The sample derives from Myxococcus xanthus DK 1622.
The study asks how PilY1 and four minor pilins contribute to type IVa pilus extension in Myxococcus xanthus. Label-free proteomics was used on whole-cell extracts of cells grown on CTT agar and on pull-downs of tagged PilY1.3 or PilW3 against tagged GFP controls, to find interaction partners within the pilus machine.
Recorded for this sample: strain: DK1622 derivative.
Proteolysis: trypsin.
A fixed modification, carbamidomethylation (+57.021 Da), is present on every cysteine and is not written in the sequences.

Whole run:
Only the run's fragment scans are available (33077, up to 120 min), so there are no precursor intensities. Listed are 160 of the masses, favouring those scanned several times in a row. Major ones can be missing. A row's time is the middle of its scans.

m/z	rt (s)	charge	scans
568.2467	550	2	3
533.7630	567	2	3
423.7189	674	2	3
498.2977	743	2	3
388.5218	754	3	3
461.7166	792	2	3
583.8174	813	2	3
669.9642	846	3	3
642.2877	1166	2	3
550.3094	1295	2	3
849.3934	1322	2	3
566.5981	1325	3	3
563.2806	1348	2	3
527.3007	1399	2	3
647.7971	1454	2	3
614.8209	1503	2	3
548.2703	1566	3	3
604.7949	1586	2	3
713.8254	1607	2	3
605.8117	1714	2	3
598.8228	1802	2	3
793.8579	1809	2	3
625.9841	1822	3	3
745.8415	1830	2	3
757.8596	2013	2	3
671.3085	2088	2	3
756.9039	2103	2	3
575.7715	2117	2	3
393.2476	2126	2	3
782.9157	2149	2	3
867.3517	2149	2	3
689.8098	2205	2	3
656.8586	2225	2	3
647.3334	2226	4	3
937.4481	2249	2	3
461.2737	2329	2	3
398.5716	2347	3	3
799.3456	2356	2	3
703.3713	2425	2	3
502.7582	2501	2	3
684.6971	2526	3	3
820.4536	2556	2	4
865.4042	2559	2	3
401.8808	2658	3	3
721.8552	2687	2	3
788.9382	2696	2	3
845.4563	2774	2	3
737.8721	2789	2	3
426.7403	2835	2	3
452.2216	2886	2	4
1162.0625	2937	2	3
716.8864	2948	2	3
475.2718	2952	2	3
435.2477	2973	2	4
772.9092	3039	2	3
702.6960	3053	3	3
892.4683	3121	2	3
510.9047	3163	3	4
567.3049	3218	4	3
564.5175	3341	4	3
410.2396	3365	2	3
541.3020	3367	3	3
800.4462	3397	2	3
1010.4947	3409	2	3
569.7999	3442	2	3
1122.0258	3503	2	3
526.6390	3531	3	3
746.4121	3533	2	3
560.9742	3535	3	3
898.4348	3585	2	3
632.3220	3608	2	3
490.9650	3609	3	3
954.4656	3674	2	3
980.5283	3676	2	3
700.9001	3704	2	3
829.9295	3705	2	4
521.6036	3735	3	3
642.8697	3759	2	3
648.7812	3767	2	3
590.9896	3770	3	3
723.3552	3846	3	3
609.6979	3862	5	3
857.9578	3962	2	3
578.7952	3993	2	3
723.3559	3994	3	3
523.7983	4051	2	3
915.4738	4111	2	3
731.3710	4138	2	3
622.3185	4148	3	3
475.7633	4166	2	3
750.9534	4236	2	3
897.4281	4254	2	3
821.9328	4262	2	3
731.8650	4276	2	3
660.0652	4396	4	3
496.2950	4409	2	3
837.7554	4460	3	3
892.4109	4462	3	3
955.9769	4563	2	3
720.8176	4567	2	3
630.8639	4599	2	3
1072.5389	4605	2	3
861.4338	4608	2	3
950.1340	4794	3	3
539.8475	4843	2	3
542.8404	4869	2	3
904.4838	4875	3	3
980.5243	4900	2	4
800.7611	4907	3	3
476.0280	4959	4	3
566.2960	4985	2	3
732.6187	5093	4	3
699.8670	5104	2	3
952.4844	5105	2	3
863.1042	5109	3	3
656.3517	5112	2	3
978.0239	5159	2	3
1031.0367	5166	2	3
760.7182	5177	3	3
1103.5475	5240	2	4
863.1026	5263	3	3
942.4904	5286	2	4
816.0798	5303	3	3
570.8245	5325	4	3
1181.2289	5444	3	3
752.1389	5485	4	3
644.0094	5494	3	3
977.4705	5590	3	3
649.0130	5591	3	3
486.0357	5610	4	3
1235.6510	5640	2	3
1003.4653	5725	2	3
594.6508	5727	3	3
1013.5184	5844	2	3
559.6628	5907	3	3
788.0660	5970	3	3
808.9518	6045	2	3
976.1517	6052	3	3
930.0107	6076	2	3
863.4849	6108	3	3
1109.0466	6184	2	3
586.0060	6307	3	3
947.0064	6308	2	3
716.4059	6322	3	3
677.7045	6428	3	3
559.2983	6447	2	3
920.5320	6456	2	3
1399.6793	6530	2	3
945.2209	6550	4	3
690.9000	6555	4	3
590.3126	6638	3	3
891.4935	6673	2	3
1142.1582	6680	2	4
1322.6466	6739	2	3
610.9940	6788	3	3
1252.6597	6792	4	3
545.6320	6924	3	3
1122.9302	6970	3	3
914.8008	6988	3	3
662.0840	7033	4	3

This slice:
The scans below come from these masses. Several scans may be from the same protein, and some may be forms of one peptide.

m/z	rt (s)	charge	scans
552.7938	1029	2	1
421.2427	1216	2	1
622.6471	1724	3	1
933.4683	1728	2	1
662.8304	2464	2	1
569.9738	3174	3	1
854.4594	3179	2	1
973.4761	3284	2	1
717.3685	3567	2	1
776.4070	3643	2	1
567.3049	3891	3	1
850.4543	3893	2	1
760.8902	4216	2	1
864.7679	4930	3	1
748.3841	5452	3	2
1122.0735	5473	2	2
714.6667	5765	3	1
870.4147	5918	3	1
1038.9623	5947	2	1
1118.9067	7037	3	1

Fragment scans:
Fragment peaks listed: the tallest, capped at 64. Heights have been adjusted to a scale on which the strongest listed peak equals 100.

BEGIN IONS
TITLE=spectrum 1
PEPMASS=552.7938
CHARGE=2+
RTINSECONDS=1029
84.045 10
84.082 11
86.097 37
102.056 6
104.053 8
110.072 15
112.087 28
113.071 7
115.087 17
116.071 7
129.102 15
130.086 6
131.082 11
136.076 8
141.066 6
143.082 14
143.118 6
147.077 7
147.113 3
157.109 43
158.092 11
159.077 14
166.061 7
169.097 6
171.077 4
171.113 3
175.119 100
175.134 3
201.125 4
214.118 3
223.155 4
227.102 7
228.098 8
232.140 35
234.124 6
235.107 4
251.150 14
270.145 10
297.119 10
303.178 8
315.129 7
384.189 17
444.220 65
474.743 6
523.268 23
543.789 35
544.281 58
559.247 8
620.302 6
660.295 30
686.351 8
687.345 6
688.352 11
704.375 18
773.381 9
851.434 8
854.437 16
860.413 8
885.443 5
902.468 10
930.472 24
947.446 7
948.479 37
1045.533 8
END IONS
Likeliest peptide: RPYSISPER - very strong, 99%
Fragment ions: y1 175.119, prec-NH3(2+) 544.281, y1-H2O 157.109, y8 948.479, immonium L/I 86.097, prec-H2O(2+) 543.789, immonium R-NH3 112.087, b8 930.472, b6 704.375, y3-NH3 384.189, y1-NH3 158.092, immonium E-H2O 84.045, a8 902.468, y7 851.434, immonium Y 136.076, int PE 227.102, y8(2+) 474.743, immonium E 102.056, b6-NH3 687.345, int SI 201.125

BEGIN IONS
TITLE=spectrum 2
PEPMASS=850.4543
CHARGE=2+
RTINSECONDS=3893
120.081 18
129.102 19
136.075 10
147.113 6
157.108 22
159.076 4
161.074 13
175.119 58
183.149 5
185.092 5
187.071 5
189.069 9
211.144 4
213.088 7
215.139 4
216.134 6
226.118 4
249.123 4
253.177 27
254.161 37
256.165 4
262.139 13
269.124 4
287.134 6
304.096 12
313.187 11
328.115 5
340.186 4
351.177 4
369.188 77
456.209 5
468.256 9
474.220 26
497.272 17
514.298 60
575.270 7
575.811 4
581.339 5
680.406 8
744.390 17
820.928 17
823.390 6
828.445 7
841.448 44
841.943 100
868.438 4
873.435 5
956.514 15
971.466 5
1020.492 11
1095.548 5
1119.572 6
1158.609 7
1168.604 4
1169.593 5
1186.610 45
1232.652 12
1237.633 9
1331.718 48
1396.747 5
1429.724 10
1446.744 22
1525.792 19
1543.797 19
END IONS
Likeliest peptide: RPDVLVFETEPLER - very strong, 99%
Fragment ions: prec-NH3(2+) 841.943, b3 369.188, y4 514.298, y1 175.119, y11 1331.718, b10 1186.610, prec-H2O(2+) 841.448, b2 254.161, y12 1446.744, y1-H2O 157.108, b13 1525.792, y13 1543.797, immonium F 120.081, y6 744.390, y4-NH3 497.272, b8 956.514, y10 1232.652, y8 1020.492, y12-NH3 1429.724, b4 468.256, b6 680.406, a10 1158.609, int PD 213.088, y9 1119.572, y2-NH3 287.134, int PD-CO 185.092, b12 1396.747, int PL-CO 183.149, b10-NH3 1169.593, y7 873.435, b5 581.339, b3-H2O 351.177, int PL 211.144, b10-H2O 1168.604, int EPL 340.186

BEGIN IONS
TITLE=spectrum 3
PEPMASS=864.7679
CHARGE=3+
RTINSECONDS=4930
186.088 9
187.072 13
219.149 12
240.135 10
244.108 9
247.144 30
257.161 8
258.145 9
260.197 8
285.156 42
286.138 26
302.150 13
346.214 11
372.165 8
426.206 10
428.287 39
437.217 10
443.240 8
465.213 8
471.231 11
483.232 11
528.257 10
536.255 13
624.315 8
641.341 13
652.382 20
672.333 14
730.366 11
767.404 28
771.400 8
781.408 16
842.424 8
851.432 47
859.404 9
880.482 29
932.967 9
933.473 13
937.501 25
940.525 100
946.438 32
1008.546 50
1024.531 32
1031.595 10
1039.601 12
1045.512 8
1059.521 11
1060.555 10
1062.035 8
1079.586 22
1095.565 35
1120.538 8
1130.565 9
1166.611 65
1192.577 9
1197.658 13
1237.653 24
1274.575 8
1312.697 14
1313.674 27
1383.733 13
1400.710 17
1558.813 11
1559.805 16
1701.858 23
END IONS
Likeliest peptide: VGQWGISYPGFYASAGAIDSHPALK - very strong, 99%
Fragment ions: y12 1166.611, y10 1008.546, y17(2+) 851.432, b3 285.156, y4 428.287, y8 880.482, y7 767.404, y13 1237.653, y17 1701.858, y11 1079.586, y6 652.382, y14 1400.710, b6 641.341, int PGF 302.150, y18(2+)+i 933.473, b4 471.231, int GIS-H2O 240.135, b5 528.257, int WG 244.108, b11 1192.577, int GQ 186.088, y18(2+) 932.967, int GIS 258.145, int GQW 372.165, y17-H2O(2+) 842.424, int YPGF 465.213, a3 257.161, b10 1045.512, a4 443.240, y2 260.197, b6-NH3 624.315
Apparently also in the isolation window: GEVMFAASGVTTGDFLK, charge 2, m/z 865.43; its peaks: b2 187.072, b3 286.138, y7 781.408, y9 937.501, y10 1024.531, y11 1095.565, y13 1313.674

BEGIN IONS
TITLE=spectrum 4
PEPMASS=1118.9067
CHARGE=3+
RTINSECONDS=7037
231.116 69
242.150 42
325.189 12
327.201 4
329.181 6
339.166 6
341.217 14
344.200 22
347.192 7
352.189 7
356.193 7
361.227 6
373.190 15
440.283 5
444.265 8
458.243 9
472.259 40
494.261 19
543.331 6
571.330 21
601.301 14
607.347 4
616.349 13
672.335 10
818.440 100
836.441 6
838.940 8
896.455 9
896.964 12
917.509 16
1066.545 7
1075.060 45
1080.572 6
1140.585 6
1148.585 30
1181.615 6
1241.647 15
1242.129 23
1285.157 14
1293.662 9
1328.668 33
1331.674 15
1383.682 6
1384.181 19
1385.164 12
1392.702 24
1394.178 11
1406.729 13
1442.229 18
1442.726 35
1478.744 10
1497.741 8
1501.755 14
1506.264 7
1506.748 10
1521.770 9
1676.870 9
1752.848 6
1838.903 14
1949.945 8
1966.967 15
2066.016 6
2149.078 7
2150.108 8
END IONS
Likeliest peptide: VMIQVQSSWFPFIDRNPQTYVPNIFEAK - very strong, 99%
Fragment ions: y7 818.440, b2 231.116, y18(2+) 1075.060, int IQ 242.150, b4 472.259, y24(2+)+i 1442.726, y22(2+) 1328.668, y19(2+) 1148.585, y23(2+) 1392.702, b3 344.200, b5 571.330, y4 494.261, y23-NH3(2+) 1384.181, y24(2+) 1442.229, y8 917.509, int MIQ 373.190, y20(2+) 1241.647, y21(2+) 1285.157, int PNIFE 601.301, int IQV 341.217, y12 1406.729, int PNI 325.189, y15(2+)+i 896.964, int PNIFEA 672.335, y14 1676.870, y15(2+) 896.455, y14(2+) 838.940, y25-NH3(2+) 1497.741, a4 444.265, y18-NH3(2+) 1066.545, y3 347.192, int QVQ 356.193, y6-H2O(2+) 352.189, y25(2+) 1506.264, y9 1080.572, y3-H2O 329.181, a5 543.331, y10 1181.615, y23-H2O(2+) 1383.682, y5 607.347

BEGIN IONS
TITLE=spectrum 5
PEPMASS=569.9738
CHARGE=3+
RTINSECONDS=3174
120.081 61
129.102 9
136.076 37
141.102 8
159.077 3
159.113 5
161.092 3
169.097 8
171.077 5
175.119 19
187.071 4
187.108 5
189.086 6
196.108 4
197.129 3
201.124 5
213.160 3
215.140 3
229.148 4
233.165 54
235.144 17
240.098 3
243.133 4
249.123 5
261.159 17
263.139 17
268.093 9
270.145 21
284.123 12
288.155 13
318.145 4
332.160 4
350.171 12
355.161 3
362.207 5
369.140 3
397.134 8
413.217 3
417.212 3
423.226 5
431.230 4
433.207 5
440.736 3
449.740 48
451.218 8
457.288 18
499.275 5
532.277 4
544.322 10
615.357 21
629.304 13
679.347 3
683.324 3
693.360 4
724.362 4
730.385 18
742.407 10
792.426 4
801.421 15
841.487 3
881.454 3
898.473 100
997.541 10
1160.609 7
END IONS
Likeliest peptide: LFTSVYVPADASPGKR - very strong, 99%
Fragment ions: y9 898.473, immonium F 120.081, a2 233.165, y9(2+) 449.740, immonium Y 136.076, int TSV-H2O 270.145, y6 615.357, y1 175.119, y7 730.385, y4 457.288, int VY-CO 235.144, int VY 263.139, b2 261.159, y8 801.421, int TSV 288.155, int PAD 284.123, int SVY 350.171, y5 544.322, y10 997.541, int PA-CO 141.102, int PA 169.097, int TSVY 451.218, y11 1160.609, int TS 189.086, int SV-CO 159.113, int TS-H2O 171.077, int FT 249.123, int SV 187.108, b3 362.207, y10(2+) 499.275, b7-H2O 792.426, b4-H2O 431.230, y4(2+) 229.148, y15(3+) 532.277, int AD 187.071, b6-H2O 693.360, int SVY-H2O 332.160, int AS 159.077, int PADA 355.161, int TS-CO 161.092, y9-H2O(2+) 440.736, y9-NH3 881.454, int VP 197.129

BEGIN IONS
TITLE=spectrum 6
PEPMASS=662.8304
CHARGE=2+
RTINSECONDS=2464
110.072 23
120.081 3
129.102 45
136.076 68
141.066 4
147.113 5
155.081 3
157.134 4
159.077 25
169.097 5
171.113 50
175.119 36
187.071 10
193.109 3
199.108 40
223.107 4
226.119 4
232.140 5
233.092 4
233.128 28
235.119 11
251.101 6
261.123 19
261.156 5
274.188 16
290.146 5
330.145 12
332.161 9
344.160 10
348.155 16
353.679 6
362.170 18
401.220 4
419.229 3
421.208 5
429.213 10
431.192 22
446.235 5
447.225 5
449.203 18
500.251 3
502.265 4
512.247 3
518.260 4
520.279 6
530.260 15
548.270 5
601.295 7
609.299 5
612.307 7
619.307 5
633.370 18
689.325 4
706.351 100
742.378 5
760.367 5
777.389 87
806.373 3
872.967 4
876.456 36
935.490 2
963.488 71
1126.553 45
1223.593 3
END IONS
Likeliest peptide: TPYSVAPYGVDR - very strong, 99%
Fragment ions: y6 706.351, y7 777.389, y9 963.488, immonium Y 136.076, a2 171.113, y10 1126.553, b2 199.108, y8 876.456, y1 175.119, int PY-CO 233.128, b4-H2O 431.192, int PY 261.123, b3 362.170, b4 449.203, int PYS 348.155, b5-H2O 530.260, int PYS-H2O 330.145, b3-H2O 344.160, y4-NH3 429.213, int APY 332.161, y11(2+) 612.307, b6-H2O 601.295, int YS 251.101, y6(2+) 353.679, a5 520.279, b5 548.270, int PYSV 447.225, int AP 169.097, y2 290.146, a4 421.208, b6 619.307, y7-NH3 760.367, y4 446.235, y5 609.299, int PYSVA 518.260, y6-NH3 689.325, int YS-CO 223.107, int YS-H2O 233.092

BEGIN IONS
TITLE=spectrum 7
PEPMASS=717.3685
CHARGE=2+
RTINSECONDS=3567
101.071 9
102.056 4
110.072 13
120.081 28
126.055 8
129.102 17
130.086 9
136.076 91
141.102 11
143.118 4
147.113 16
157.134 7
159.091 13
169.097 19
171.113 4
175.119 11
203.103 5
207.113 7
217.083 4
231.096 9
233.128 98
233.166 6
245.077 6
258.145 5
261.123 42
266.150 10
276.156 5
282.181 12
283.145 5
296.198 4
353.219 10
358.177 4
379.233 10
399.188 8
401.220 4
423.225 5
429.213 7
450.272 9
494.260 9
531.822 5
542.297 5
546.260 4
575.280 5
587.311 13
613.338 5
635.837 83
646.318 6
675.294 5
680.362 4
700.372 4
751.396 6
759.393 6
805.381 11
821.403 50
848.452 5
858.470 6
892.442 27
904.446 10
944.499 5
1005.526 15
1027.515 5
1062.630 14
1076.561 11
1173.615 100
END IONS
Likeliest peptide: YPPALAPTEAFEK - very strong, 99%
Fragment ions: y11 1173.615, a2 233.128, immonium Y 136.076, y12(2+) 635.837, y7 821.403, b2 261.123, immonium F 120.081, y8 892.442, int PA 169.097, y1-H2O 129.102, y1 147.113, y9 1005.526, y11(2+) 587.311, int PAL 282.181, y10 1076.561, int PA-CO 141.102, int PPA 266.150, int PALA 353.219, int PPAL 379.233, int PPALA 450.272, int TE 231.096, y4 494.260, y1-NH3 130.086, int APTE 399.188, b4 429.213, y2-H2O 258.145, b5 542.297, b6 613.338, y3 423.225, int PTEAFE 675.294, y2 276.156, int TE-CO 203.103, a4 401.220, b3 358.177, immonium E 102.056

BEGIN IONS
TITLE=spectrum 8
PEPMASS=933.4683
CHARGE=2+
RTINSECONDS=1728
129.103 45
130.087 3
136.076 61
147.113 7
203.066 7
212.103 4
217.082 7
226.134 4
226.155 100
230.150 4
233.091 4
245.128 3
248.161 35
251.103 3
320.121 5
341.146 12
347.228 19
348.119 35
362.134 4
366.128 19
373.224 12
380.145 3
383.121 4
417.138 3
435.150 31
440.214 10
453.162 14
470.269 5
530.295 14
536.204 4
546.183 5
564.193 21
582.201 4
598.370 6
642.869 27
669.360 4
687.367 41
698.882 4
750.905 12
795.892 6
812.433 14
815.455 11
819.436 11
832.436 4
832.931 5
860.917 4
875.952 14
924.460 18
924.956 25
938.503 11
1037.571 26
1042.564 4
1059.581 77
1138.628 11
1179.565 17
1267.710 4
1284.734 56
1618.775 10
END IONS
Likeliest peptide: DSYSEPKPFKPNEVTK - very strong, 99%
Fragment ions: int PK 226.155, y9 1059.581, immonium Y 136.076, y11 1284.734, y1-H2O 129.103, y6 687.367, b3-H2O 348.119, y2 248.161, b4-H2O 435.150, y11(2+) 642.869, prec-NH3(2+) 924.956, b5-H2O 564.193, y3 347.228, b3 366.128, prec-H2O(2+) 924.460, b10 1179.565, y15(2+) 875.952, y9(2+) 530.295, b4 453.162, int PNE 341.146, int KPF 373.224, y13(2+) 750.905, y7 815.455, int PNEV 440.214, b14 1618.775, b2 203.066, y1 147.113, int SE 217.082, int PKPFK 598.370, y14(2+)+i 832.931, y6-H2O 669.360, int YSE-H2O 362.134, y12-NH3(2+) 698.882, y14(2+) 832.436, y2-H2O 230.150, int SY-H2O 233.091, y11-NH3 1267.710, b5 582.201, y9-NH3 1042.564, int PN 212.103, int YSE 380.145, y1-NH3 130.087, int SY 251.103, int PF 245.128

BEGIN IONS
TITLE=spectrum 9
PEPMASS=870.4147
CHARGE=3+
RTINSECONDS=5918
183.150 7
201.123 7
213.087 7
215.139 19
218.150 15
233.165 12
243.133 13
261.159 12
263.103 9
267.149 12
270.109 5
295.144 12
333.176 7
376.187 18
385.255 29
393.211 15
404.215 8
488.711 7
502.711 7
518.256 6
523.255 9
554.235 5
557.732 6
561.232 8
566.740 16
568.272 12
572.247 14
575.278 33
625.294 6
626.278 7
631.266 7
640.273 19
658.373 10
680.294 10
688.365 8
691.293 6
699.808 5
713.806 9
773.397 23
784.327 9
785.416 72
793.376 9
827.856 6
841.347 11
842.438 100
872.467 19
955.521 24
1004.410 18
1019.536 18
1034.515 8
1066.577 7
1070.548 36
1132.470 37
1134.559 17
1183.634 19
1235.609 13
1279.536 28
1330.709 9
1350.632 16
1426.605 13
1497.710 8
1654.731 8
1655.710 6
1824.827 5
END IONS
Likeliest peptide: FEHGTPDGYQFFLDLGPLGNADAK - very strong, 99%
Fragment ions: y9 842.438, y8 785.416, b10 1132.470, y11 1070.548, y6 575.278, b11 1279.536, y10 955.521, b11(2+) 640.273, y12 1183.634, b9 1004.410, int FLD 376.187, b10(2+) 566.740, y2 218.150, y8(2+) 393.211, b5 572.247, b12 1426.605, int PLGNAD 568.272, int FL-CO 233.165, int FL 261.159, int FF 295.144, int FF-CO 267.149, b8 841.347, int FFLD 523.255, y13 1330.709, b7 784.327, b12(2+) 713.806, y7 688.365, y4 404.215, int PDGYQ 561.232, b14 1654.731, y3 333.176, b9(2+) 502.711, y2-NH3 201.123, int PD 213.087, b11-H2O(2+) 631.266, y5 518.256, b10-H2O(2+) 557.732, b14(2+) 827.856, int PDG 270.109, b5-H2O 554.235, b16 1824.827

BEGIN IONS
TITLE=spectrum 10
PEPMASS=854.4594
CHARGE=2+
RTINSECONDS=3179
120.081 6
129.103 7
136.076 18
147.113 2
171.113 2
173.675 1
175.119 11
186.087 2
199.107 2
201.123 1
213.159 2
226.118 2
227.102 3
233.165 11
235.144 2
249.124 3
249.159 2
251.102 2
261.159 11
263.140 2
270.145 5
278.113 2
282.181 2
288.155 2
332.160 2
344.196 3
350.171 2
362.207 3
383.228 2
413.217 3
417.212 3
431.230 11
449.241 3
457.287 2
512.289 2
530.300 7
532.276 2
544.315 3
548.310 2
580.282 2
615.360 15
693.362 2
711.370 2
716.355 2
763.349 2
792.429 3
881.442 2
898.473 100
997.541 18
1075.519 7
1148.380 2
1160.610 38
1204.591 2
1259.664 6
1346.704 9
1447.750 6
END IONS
The same neutral mass as scan 5, in a different charge state and at about the same time. Recurring here: that scan's b3, y1, y4, y5, y6, y9, y10 and y11.
Likeliest peptide: LFTSVYVPADASPGKR - very strong, 99%
Fragment ions: y9 898.473, y11 1160.610, immonium Y 136.076, y10 997.541, y6 615.360, b4-H2O 431.230, b2 261.159, y1 175.119, a2 233.165, y13 1346.704, b5-H2O 530.300, immonium F 120.081, y12 1259.664, y14 1447.750, int TSV-H2O 270.145, b4 449.241, int FT 249.124, b7-H2O 792.429, b3 362.207, y5 544.315, b3-H2O 344.196, int VY 263.140, int SVY-H2O 332.160, b6-H2O 693.362, int TSV 288.155, y4 457.287, int SVY 350.171, y9-NH3 881.442, b6 711.370, b5 548.310, int VY-CO 235.144

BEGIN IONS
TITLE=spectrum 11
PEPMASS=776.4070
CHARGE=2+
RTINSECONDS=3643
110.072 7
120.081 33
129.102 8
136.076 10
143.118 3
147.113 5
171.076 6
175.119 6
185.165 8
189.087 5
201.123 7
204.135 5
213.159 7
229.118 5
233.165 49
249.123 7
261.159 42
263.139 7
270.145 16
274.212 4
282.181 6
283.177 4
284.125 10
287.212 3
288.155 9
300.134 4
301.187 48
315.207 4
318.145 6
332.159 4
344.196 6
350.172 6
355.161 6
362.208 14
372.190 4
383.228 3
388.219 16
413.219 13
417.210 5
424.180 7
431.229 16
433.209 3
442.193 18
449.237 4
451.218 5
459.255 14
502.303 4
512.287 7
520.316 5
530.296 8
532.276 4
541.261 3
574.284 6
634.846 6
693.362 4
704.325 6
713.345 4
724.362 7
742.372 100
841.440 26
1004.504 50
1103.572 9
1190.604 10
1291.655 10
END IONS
Against scan 5, the neutral mass is about 156.10 Da lighter. The peaks in common include that scan's b2 and b3. Shifted by that mass: scan 5's y4 to 301.187 (y3 here), y5 to 388.219 (y4 here), y6 to 459.255 (y5 here), y7 to 574.284 (y6 here), y9 to 742.372 (y8 here).
Likeliest peptide: LFTSVYVPADASPGK - very strong, 99%
Fragment ions: y8 742.372, y10 1004.504, a2 233.165, y3 301.187, b2 261.159, immonium F 120.081, y9 841.440, int PADAS 442.193, b4-H2O 431.229, y4 388.219, int TSV-H2O 270.145, b3 362.208, y5 459.255, int PAD 284.125, y13 1291.655, y12 1190.604, immonium Y 136.076, int TSV 288.155, y11 1103.572, b5-H2O 530.296, y1-H2O 129.102, y8-H2O 724.362, int VY 263.139, int FT 249.123, b3-H2O 344.196, int TS-H2O 171.076, int PADA 355.161, y6 574.284, int SVY 350.172, y2 204.135, y1 147.113, int TSVY 451.218, int TS 189.087, b6-H2O 693.362, b4 449.237, int SVY-H2O 332.159, y3-H2O 283.177

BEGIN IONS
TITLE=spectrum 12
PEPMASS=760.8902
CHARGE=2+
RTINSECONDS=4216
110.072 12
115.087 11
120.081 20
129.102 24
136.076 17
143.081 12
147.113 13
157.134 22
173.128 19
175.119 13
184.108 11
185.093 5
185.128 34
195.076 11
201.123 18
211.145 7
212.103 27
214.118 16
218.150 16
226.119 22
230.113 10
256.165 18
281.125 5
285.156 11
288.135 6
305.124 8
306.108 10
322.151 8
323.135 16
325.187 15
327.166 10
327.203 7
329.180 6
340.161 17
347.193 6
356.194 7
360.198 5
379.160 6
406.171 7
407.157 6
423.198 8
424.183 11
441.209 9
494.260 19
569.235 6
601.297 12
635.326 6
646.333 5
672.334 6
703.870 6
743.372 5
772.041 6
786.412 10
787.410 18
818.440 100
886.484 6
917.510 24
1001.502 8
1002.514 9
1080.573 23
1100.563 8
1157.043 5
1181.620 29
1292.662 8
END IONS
Against scan 4, this peptide measures about 1833.93 Da lighter. Shared peaks include that scan's y3, y4, y7, y8, y9 and y10.
Likeliest peptide: NPQTYVPNIFEAK - very strong, 99%
Fragment ions: y7 818.440, y10 1181.620, b2 212.103, y8 917.510, y1-H2O 129.102, y9 1080.573, int PQ 226.119, immonium F 120.081, y4 494.260, y2-NH3 201.123, immonium Y 136.076, b3 340.161, y2 218.150, b3-NH3 323.135, int PNI 325.187, y1 147.113, int PNIFE 601.297, b2-NH3 195.076, b4-NH3 424.183, a2 184.108, int PQT 327.166, int QT 230.113, b4 441.209, y11-NH3 1292.662, b3-H2O 322.151, b4-H2O 423.198, y3 347.193, y3-H2O 329.180, int PNIFEA 672.334, y12(2+) 703.870, y11-H2O(2+) 646.333

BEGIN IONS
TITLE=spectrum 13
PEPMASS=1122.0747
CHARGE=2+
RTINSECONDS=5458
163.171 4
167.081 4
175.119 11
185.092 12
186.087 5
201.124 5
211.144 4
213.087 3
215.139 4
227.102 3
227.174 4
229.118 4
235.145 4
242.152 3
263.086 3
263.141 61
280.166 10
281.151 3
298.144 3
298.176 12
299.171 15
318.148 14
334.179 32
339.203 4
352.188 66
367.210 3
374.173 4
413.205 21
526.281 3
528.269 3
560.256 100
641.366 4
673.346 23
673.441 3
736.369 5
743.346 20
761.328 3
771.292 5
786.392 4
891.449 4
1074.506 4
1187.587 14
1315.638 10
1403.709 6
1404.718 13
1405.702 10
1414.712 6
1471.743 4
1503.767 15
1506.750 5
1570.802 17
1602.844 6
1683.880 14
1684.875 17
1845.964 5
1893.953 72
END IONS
Likeliest peptide: VYHSAANPSFIQVGVLPSLDE - very strong, 99%
Fragment ions: y5 560.256, b2 263.141, y6 673.346, int PSLD 413.205, b7 743.346, b16+i 1684.875, b15 1570.802, b11 1187.587, b16 1683.880, int LPS 298.176, int LPS-H2O 280.166, b12 1315.638, b13 1414.712, b14(2+) 736.369, b10 1074.506, a2 235.145, b14 1471.743, y2 263.086

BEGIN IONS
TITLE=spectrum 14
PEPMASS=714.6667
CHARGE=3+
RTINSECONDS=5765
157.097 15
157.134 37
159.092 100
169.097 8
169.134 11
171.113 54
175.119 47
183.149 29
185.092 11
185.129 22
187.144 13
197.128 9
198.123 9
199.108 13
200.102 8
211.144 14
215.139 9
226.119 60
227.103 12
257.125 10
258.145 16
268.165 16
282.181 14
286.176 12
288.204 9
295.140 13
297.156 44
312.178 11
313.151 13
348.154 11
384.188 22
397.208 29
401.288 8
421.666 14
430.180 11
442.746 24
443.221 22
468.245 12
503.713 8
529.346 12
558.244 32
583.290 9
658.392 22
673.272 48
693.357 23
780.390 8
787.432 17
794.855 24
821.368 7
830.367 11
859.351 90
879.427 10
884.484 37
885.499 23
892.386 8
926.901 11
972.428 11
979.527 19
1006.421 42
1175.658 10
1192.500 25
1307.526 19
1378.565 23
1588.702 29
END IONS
Likeliest peptide: AVSPQAPIADWFWDDMHR - very strong, 99%
Fragment ions: immonium W 159.092, y6 859.351, int PQ 226.119, b2 171.113, y5 673.272, y1 175.119, int PQA 297.156, y7 1006.421, int IA-CO 157.134, y4 558.244, int PI-CO 183.149, int PIAD 397.208, y12 1588.702, y8 1192.500, y12(2+) 794.855, y10 1378.565, y3 443.221, int IA 185.129, int SPQA 384.188, y9 1307.526, b3 258.145, int SP-CO 157.097, y6-NH3(2+) 421.666, int PI 211.144, int API 282.181, int SPQ 313.151, int SPQ-H2O 295.140, int SP 185.092, y13(2+) 830.367, y6(2+) 430.180, y2 312.178, int PIADW 583.290, int PQ-CO 198.123, y7(2+) 503.713, int AP 169.097, int QA 200.102, y13-H2O(2+) 821.368

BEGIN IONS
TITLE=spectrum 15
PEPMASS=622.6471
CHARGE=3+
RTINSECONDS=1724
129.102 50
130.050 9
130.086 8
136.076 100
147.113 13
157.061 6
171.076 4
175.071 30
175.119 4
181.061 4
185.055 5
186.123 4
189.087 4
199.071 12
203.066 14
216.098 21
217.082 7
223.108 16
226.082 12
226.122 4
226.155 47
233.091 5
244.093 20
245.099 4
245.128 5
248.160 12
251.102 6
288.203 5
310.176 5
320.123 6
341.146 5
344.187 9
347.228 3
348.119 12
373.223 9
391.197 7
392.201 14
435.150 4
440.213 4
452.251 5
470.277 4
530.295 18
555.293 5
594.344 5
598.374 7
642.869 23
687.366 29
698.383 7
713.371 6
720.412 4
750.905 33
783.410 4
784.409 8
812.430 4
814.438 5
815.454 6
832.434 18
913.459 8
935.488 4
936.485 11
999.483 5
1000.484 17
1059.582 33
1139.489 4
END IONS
The same neutral mass as scan 8, in a different charge state and at about the same time. Recurring here: scan 8's y3, y6, y7, y9, y9(2+), y11(2+), y13(2+) and y14(2+).
Likeliest peptide: DSYSEPKPFKPNEVTK - very strong, 99%
Fragment ions: immonium Y 136.076, y1-H2O 129.102, int PK 226.155, y9 1059.582, y13(2+) 750.905, a2 175.071, y6 687.366, y11(2+) 642.869, int NE-CO 216.098, int NE 244.093, y14(2+) 832.434, y9(2+) 530.295, int SY-CO 223.108, b2 203.066, y1 147.113, int SE-H2O 199.071, int NE-H2O 226.082, b3-H2O 348.119, y2 248.160, int KPF 373.223, y6(2+) 344.187, y1-NH3 130.086, int PKPFK 598.374, int SE 217.082, y12-H2O(2+) 698.383, int SY 251.102, y7 815.454, b2-H2O 185.055, int SY-H2O 233.091, int PF 245.128, int PNE 341.146, y14(3+) 555.293, y10(2+) 594.344, int EPKP 452.251, b4-H2O 435.150, int PNEV 440.213, int SE-CO 189.087, int PKPF 470.277, y3 347.228

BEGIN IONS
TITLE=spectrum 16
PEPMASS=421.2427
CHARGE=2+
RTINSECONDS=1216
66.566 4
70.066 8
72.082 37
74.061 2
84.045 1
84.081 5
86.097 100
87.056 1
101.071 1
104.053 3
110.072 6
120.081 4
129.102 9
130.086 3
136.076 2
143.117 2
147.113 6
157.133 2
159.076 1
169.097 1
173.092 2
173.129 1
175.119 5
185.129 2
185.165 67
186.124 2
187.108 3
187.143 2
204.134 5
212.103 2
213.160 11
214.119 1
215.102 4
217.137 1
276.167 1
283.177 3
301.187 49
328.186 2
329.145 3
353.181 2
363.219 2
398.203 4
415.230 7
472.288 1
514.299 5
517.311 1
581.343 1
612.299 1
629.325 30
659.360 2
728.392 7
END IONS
Likeliest peptide: LVDVNPGK - very strong, 99%
Fragment ions: immonium L/I 86.097, a2 185.165, y3 301.187, immonium V 72.082, y6 629.325, b2 213.160, y1-H2O 129.102, immonium P 70.066, y4 415.230, y7 728.392, y1 147.113, y5 514.299, immonium K-NH3 84.081, y2 204.134, int VD 215.102, y4-NH3 398.203, y3-H2O 283.177, y2-NH3 187.108, y1-NH3 130.086, int DVN 329.145, b3 328.186, int NP 212.103, y2-H2O 186.124, int VN 214.119, y6-NH3 612.299, immonium N 87.056

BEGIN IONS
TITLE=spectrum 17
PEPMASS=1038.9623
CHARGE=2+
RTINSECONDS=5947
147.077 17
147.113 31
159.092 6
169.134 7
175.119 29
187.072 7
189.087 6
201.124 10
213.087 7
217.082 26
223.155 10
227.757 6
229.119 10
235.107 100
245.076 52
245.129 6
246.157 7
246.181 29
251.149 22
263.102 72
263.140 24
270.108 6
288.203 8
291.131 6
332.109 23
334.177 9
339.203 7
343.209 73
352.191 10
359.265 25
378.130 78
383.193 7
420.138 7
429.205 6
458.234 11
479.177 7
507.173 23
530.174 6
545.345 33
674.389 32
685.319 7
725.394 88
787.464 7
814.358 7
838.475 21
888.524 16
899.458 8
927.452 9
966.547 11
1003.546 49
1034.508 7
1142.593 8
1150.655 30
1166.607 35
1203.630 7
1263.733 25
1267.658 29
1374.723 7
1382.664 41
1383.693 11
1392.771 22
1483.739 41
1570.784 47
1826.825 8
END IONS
Likeliest peptide: DFDESTDTYDTIEWLVK - strong, 90%
Fragment ions: a2 235.107, b3 378.130, b2 263.102, int DE 245.076, y8 1003.546, y12 1483.739, y9 1166.607, y4 545.345, y5 674.389, y1 147.113, y2 246.181, y10 1267.658, int ES 217.082, y3 359.265, int DES 332.109, b4 507.173, y7 888.524, a4 479.177, y6 787.464, immonium W 159.092, int ST 189.087
Apparently also in the isolation window: DIAEANAELLAQLPGIDPAR, charge 2, m/z 1039.05; its peaks: y1 175.119, b2 229.119, y2 246.157, y3 343.209, y4 458.234, b7 685.319, y7 725.394, b8 814.358, y8 838.475, y11 1150.655

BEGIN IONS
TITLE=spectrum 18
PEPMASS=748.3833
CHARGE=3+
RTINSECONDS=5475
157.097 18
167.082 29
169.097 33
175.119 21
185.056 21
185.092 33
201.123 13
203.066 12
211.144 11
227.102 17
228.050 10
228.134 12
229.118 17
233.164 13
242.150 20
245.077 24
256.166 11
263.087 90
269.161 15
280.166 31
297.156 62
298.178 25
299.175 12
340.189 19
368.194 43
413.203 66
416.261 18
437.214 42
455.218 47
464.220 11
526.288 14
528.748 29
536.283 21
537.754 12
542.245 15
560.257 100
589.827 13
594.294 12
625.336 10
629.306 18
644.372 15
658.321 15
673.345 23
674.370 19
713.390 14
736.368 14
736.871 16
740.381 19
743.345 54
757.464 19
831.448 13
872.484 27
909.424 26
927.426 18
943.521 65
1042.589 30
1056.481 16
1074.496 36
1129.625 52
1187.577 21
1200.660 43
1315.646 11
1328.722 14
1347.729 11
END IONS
The same neutral mass as scan 13, in a different charge state and at about the same time. The peaks in common include scan 13's b7, b10, b11, b12, b14(2+), y2, y5 and y6.
Likeliest peptide: VYHSAANPSFIQVGVLPSLDE - very strong, 99%
Fragment ions: y5 560.257, y2 263.087, int PSLD 413.203, b7 743.345, b9-H2O(2+) 455.218, b10 1074.496, int LPS-H2O 280.166, b10-H2O(2+) 528.748, b9-H2O 909.424, int LPS 298.178, y2-H2O 245.077, y6 673.345, b11 1187.577, b9 927.426, b6 629.306, b10-H2O 1056.481, b14(2+)+i 736.871, y5-H2O 542.245, b12(2+) 658.321, b14(2+) 736.368, b11(2+) 594.294, b10(2+) 537.754, b12 1315.646, int VGV 256.166, b9(2+) 464.220

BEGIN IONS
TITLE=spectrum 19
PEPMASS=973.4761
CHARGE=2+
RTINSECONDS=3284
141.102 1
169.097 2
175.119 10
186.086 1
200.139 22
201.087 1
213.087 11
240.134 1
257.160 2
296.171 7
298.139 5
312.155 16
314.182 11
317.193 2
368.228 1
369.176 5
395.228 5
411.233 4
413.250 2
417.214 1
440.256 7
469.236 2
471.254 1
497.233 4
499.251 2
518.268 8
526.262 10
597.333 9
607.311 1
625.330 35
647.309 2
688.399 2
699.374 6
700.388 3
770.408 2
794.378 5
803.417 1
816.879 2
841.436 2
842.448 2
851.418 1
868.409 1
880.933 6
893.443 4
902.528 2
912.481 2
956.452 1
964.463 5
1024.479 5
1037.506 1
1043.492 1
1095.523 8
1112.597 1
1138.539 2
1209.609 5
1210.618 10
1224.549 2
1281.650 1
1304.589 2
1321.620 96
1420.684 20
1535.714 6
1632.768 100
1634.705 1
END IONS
Likeliest peptide: GGAKPDVPEAMVFETGANR - very strong, 99%
Fragment ions: y15 1632.768, y12 1321.620, b7 625.330, int AK 200.139, y13 1420.684, int PDV 312.155, b4 314.182, int PD 213.087, b6 526.262, y1 175.119, a7 597.333, y5 518.268, y10 1095.523, b4-H2O 296.171, y16(2+) 880.933, y14 1535.714, prec-H2O(2+) 964.463, int PEA 298.139, y7 794.378, y9 1024.479, y8 893.443, b5 411.233, y15(2+) 816.879, y11 1224.549, y12-NH3 1304.589, int GAK 257.160, y6 647.309, int EA 201.087, y4 417.214, b3 186.086, b9 851.418, b7-H2O 607.311

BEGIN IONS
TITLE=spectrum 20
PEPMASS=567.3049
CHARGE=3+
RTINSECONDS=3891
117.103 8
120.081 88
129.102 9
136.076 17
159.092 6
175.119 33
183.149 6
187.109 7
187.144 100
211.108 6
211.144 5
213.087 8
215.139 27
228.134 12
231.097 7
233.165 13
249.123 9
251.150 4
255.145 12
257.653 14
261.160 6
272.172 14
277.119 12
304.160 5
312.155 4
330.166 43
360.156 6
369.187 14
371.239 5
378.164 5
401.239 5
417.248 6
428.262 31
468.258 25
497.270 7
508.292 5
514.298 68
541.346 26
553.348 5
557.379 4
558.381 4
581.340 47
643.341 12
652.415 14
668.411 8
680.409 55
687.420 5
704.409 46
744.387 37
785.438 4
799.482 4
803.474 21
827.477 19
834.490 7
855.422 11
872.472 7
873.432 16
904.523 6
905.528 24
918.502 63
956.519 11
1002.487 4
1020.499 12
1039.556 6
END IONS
The same neutral mass as scan 2, in a different charge state and at about the same time. Recurring here: scan 2's b5, b6, b8, y1, y4, y6, y7 and y8.
Likeliest peptide: RPDVLVFETEPLER - very strong, 99%
Fragment ions: immonium F 120.081, y4 514.298, b6 680.409, b5 581.340, y6 744.387, y1 175.119, b4 468.258, b7 827.477, y7 873.432, a6 652.415, y4(2+) 257.653, b3 369.187, int FE 277.119, y5 643.341, y8 1020.499, y7-H2O 855.422, b8 956.519, int FE-CO 249.123, int PD 213.087, int ET 231.097, y4-NH3 497.270, int FET-H2O 360.156, int PL-CO 183.149, y3 417.248, b9-H2O 1039.556, y2 304.160, a5 553.348, int PL 211.144, int FET 378.164, int PDV 312.155, a7 799.482, y8-H2O 1002.487

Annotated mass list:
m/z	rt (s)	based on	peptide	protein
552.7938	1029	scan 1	RPYSISPER	Hydrolase, CocE/NonD family (Q1D5T1)
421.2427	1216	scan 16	LVDVNPGK	Hydrolase, CocE/NonD family (Q1D5T1)
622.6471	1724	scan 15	DSYSEPKPFKPNEVTK	Hydrolase, CocE/NonD family (Q1D5T1)
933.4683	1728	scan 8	DSYSEPKPFKPNEVTK	Hydrolase, CocE/NonD family (Q1D5T1)
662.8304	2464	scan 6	TPYSVAPYGVDR	Hydrolase, CocE/NonD family (Q1D5T1)
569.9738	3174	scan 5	LFTSVYVPADASPGKR	Hydrolase, CocE/NonD family (Q1D5T1)
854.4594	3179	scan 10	LFTSVYVPADASPGKR	Hydrolase, CocE/NonD family (Q1D5T1)
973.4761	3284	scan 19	GGAKPDVPEAMVFETGANR	Hydrolase, CocE/NonD family (Q1D5T1)
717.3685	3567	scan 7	YPPALAPTEAFEK	Hydrolase, CocE/NonD family (Q1D5T1)
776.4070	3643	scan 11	LFTSVYVPADASPGK	Hydrolase, CocE/NonD family (Q1D5T1)
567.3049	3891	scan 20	RPDVLVFETEPLER	Hydrolase, CocE/NonD family (Q1D5T1)
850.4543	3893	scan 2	RPDVLVFETEPLER	Hydrolase, CocE/NonD family (Q1D5T1)
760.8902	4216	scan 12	NPQTYVPNIFEAK	Hydrolase, CocE/NonD family (Q1D5T1)
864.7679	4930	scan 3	VGQWGISYPGFYASAGAIDSHPALK	Hydrolase, CocE/NonD family (Q1D5T1)
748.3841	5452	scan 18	VYHSAANPSFIQVGVLPSLDE	Hydrolase, CocE/NonD family (Q1D5T1)
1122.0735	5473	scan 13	VYHSAANPSFIQVGVLPSLDE	Hydrolase, CocE/NonD family (Q1D5T1)
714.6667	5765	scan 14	AVSPQAPIADWFWDDMHR	Hydrolase, CocE/NonD family (Q1D5T1)
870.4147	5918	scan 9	FEHGTPDGYQFFLDLGPLGNADAK	Hydrolase, CocE/NonD family (Q1D5T1)
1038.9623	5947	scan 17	DFDESTDTYDTIEWLVK	Hydrolase, CocE/NonD family (Q1D5T1)
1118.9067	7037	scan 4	VMIQVQSSWFPFIDRNPQTYVPNIFEAK	Hydrolase, CocE/NonD family (Q1D5T1)

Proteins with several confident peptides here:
- Scans 1, 2, 3, 4, 5, 6, 7, 8, 9, 10, 11, 12, 13, 14, 15, 16, 17, 18, 19 and 20: 16 peptides of Hydrolase, CocE/NonD family (MXAN_3810, Q1D5T1). These scans cover residues 31-39, 62-77, 85-109, 144-160, 169-211, 243-266, 382-400, 473-486, 513-520, 554-569, 587-614 and 625-645 of its 645 residues.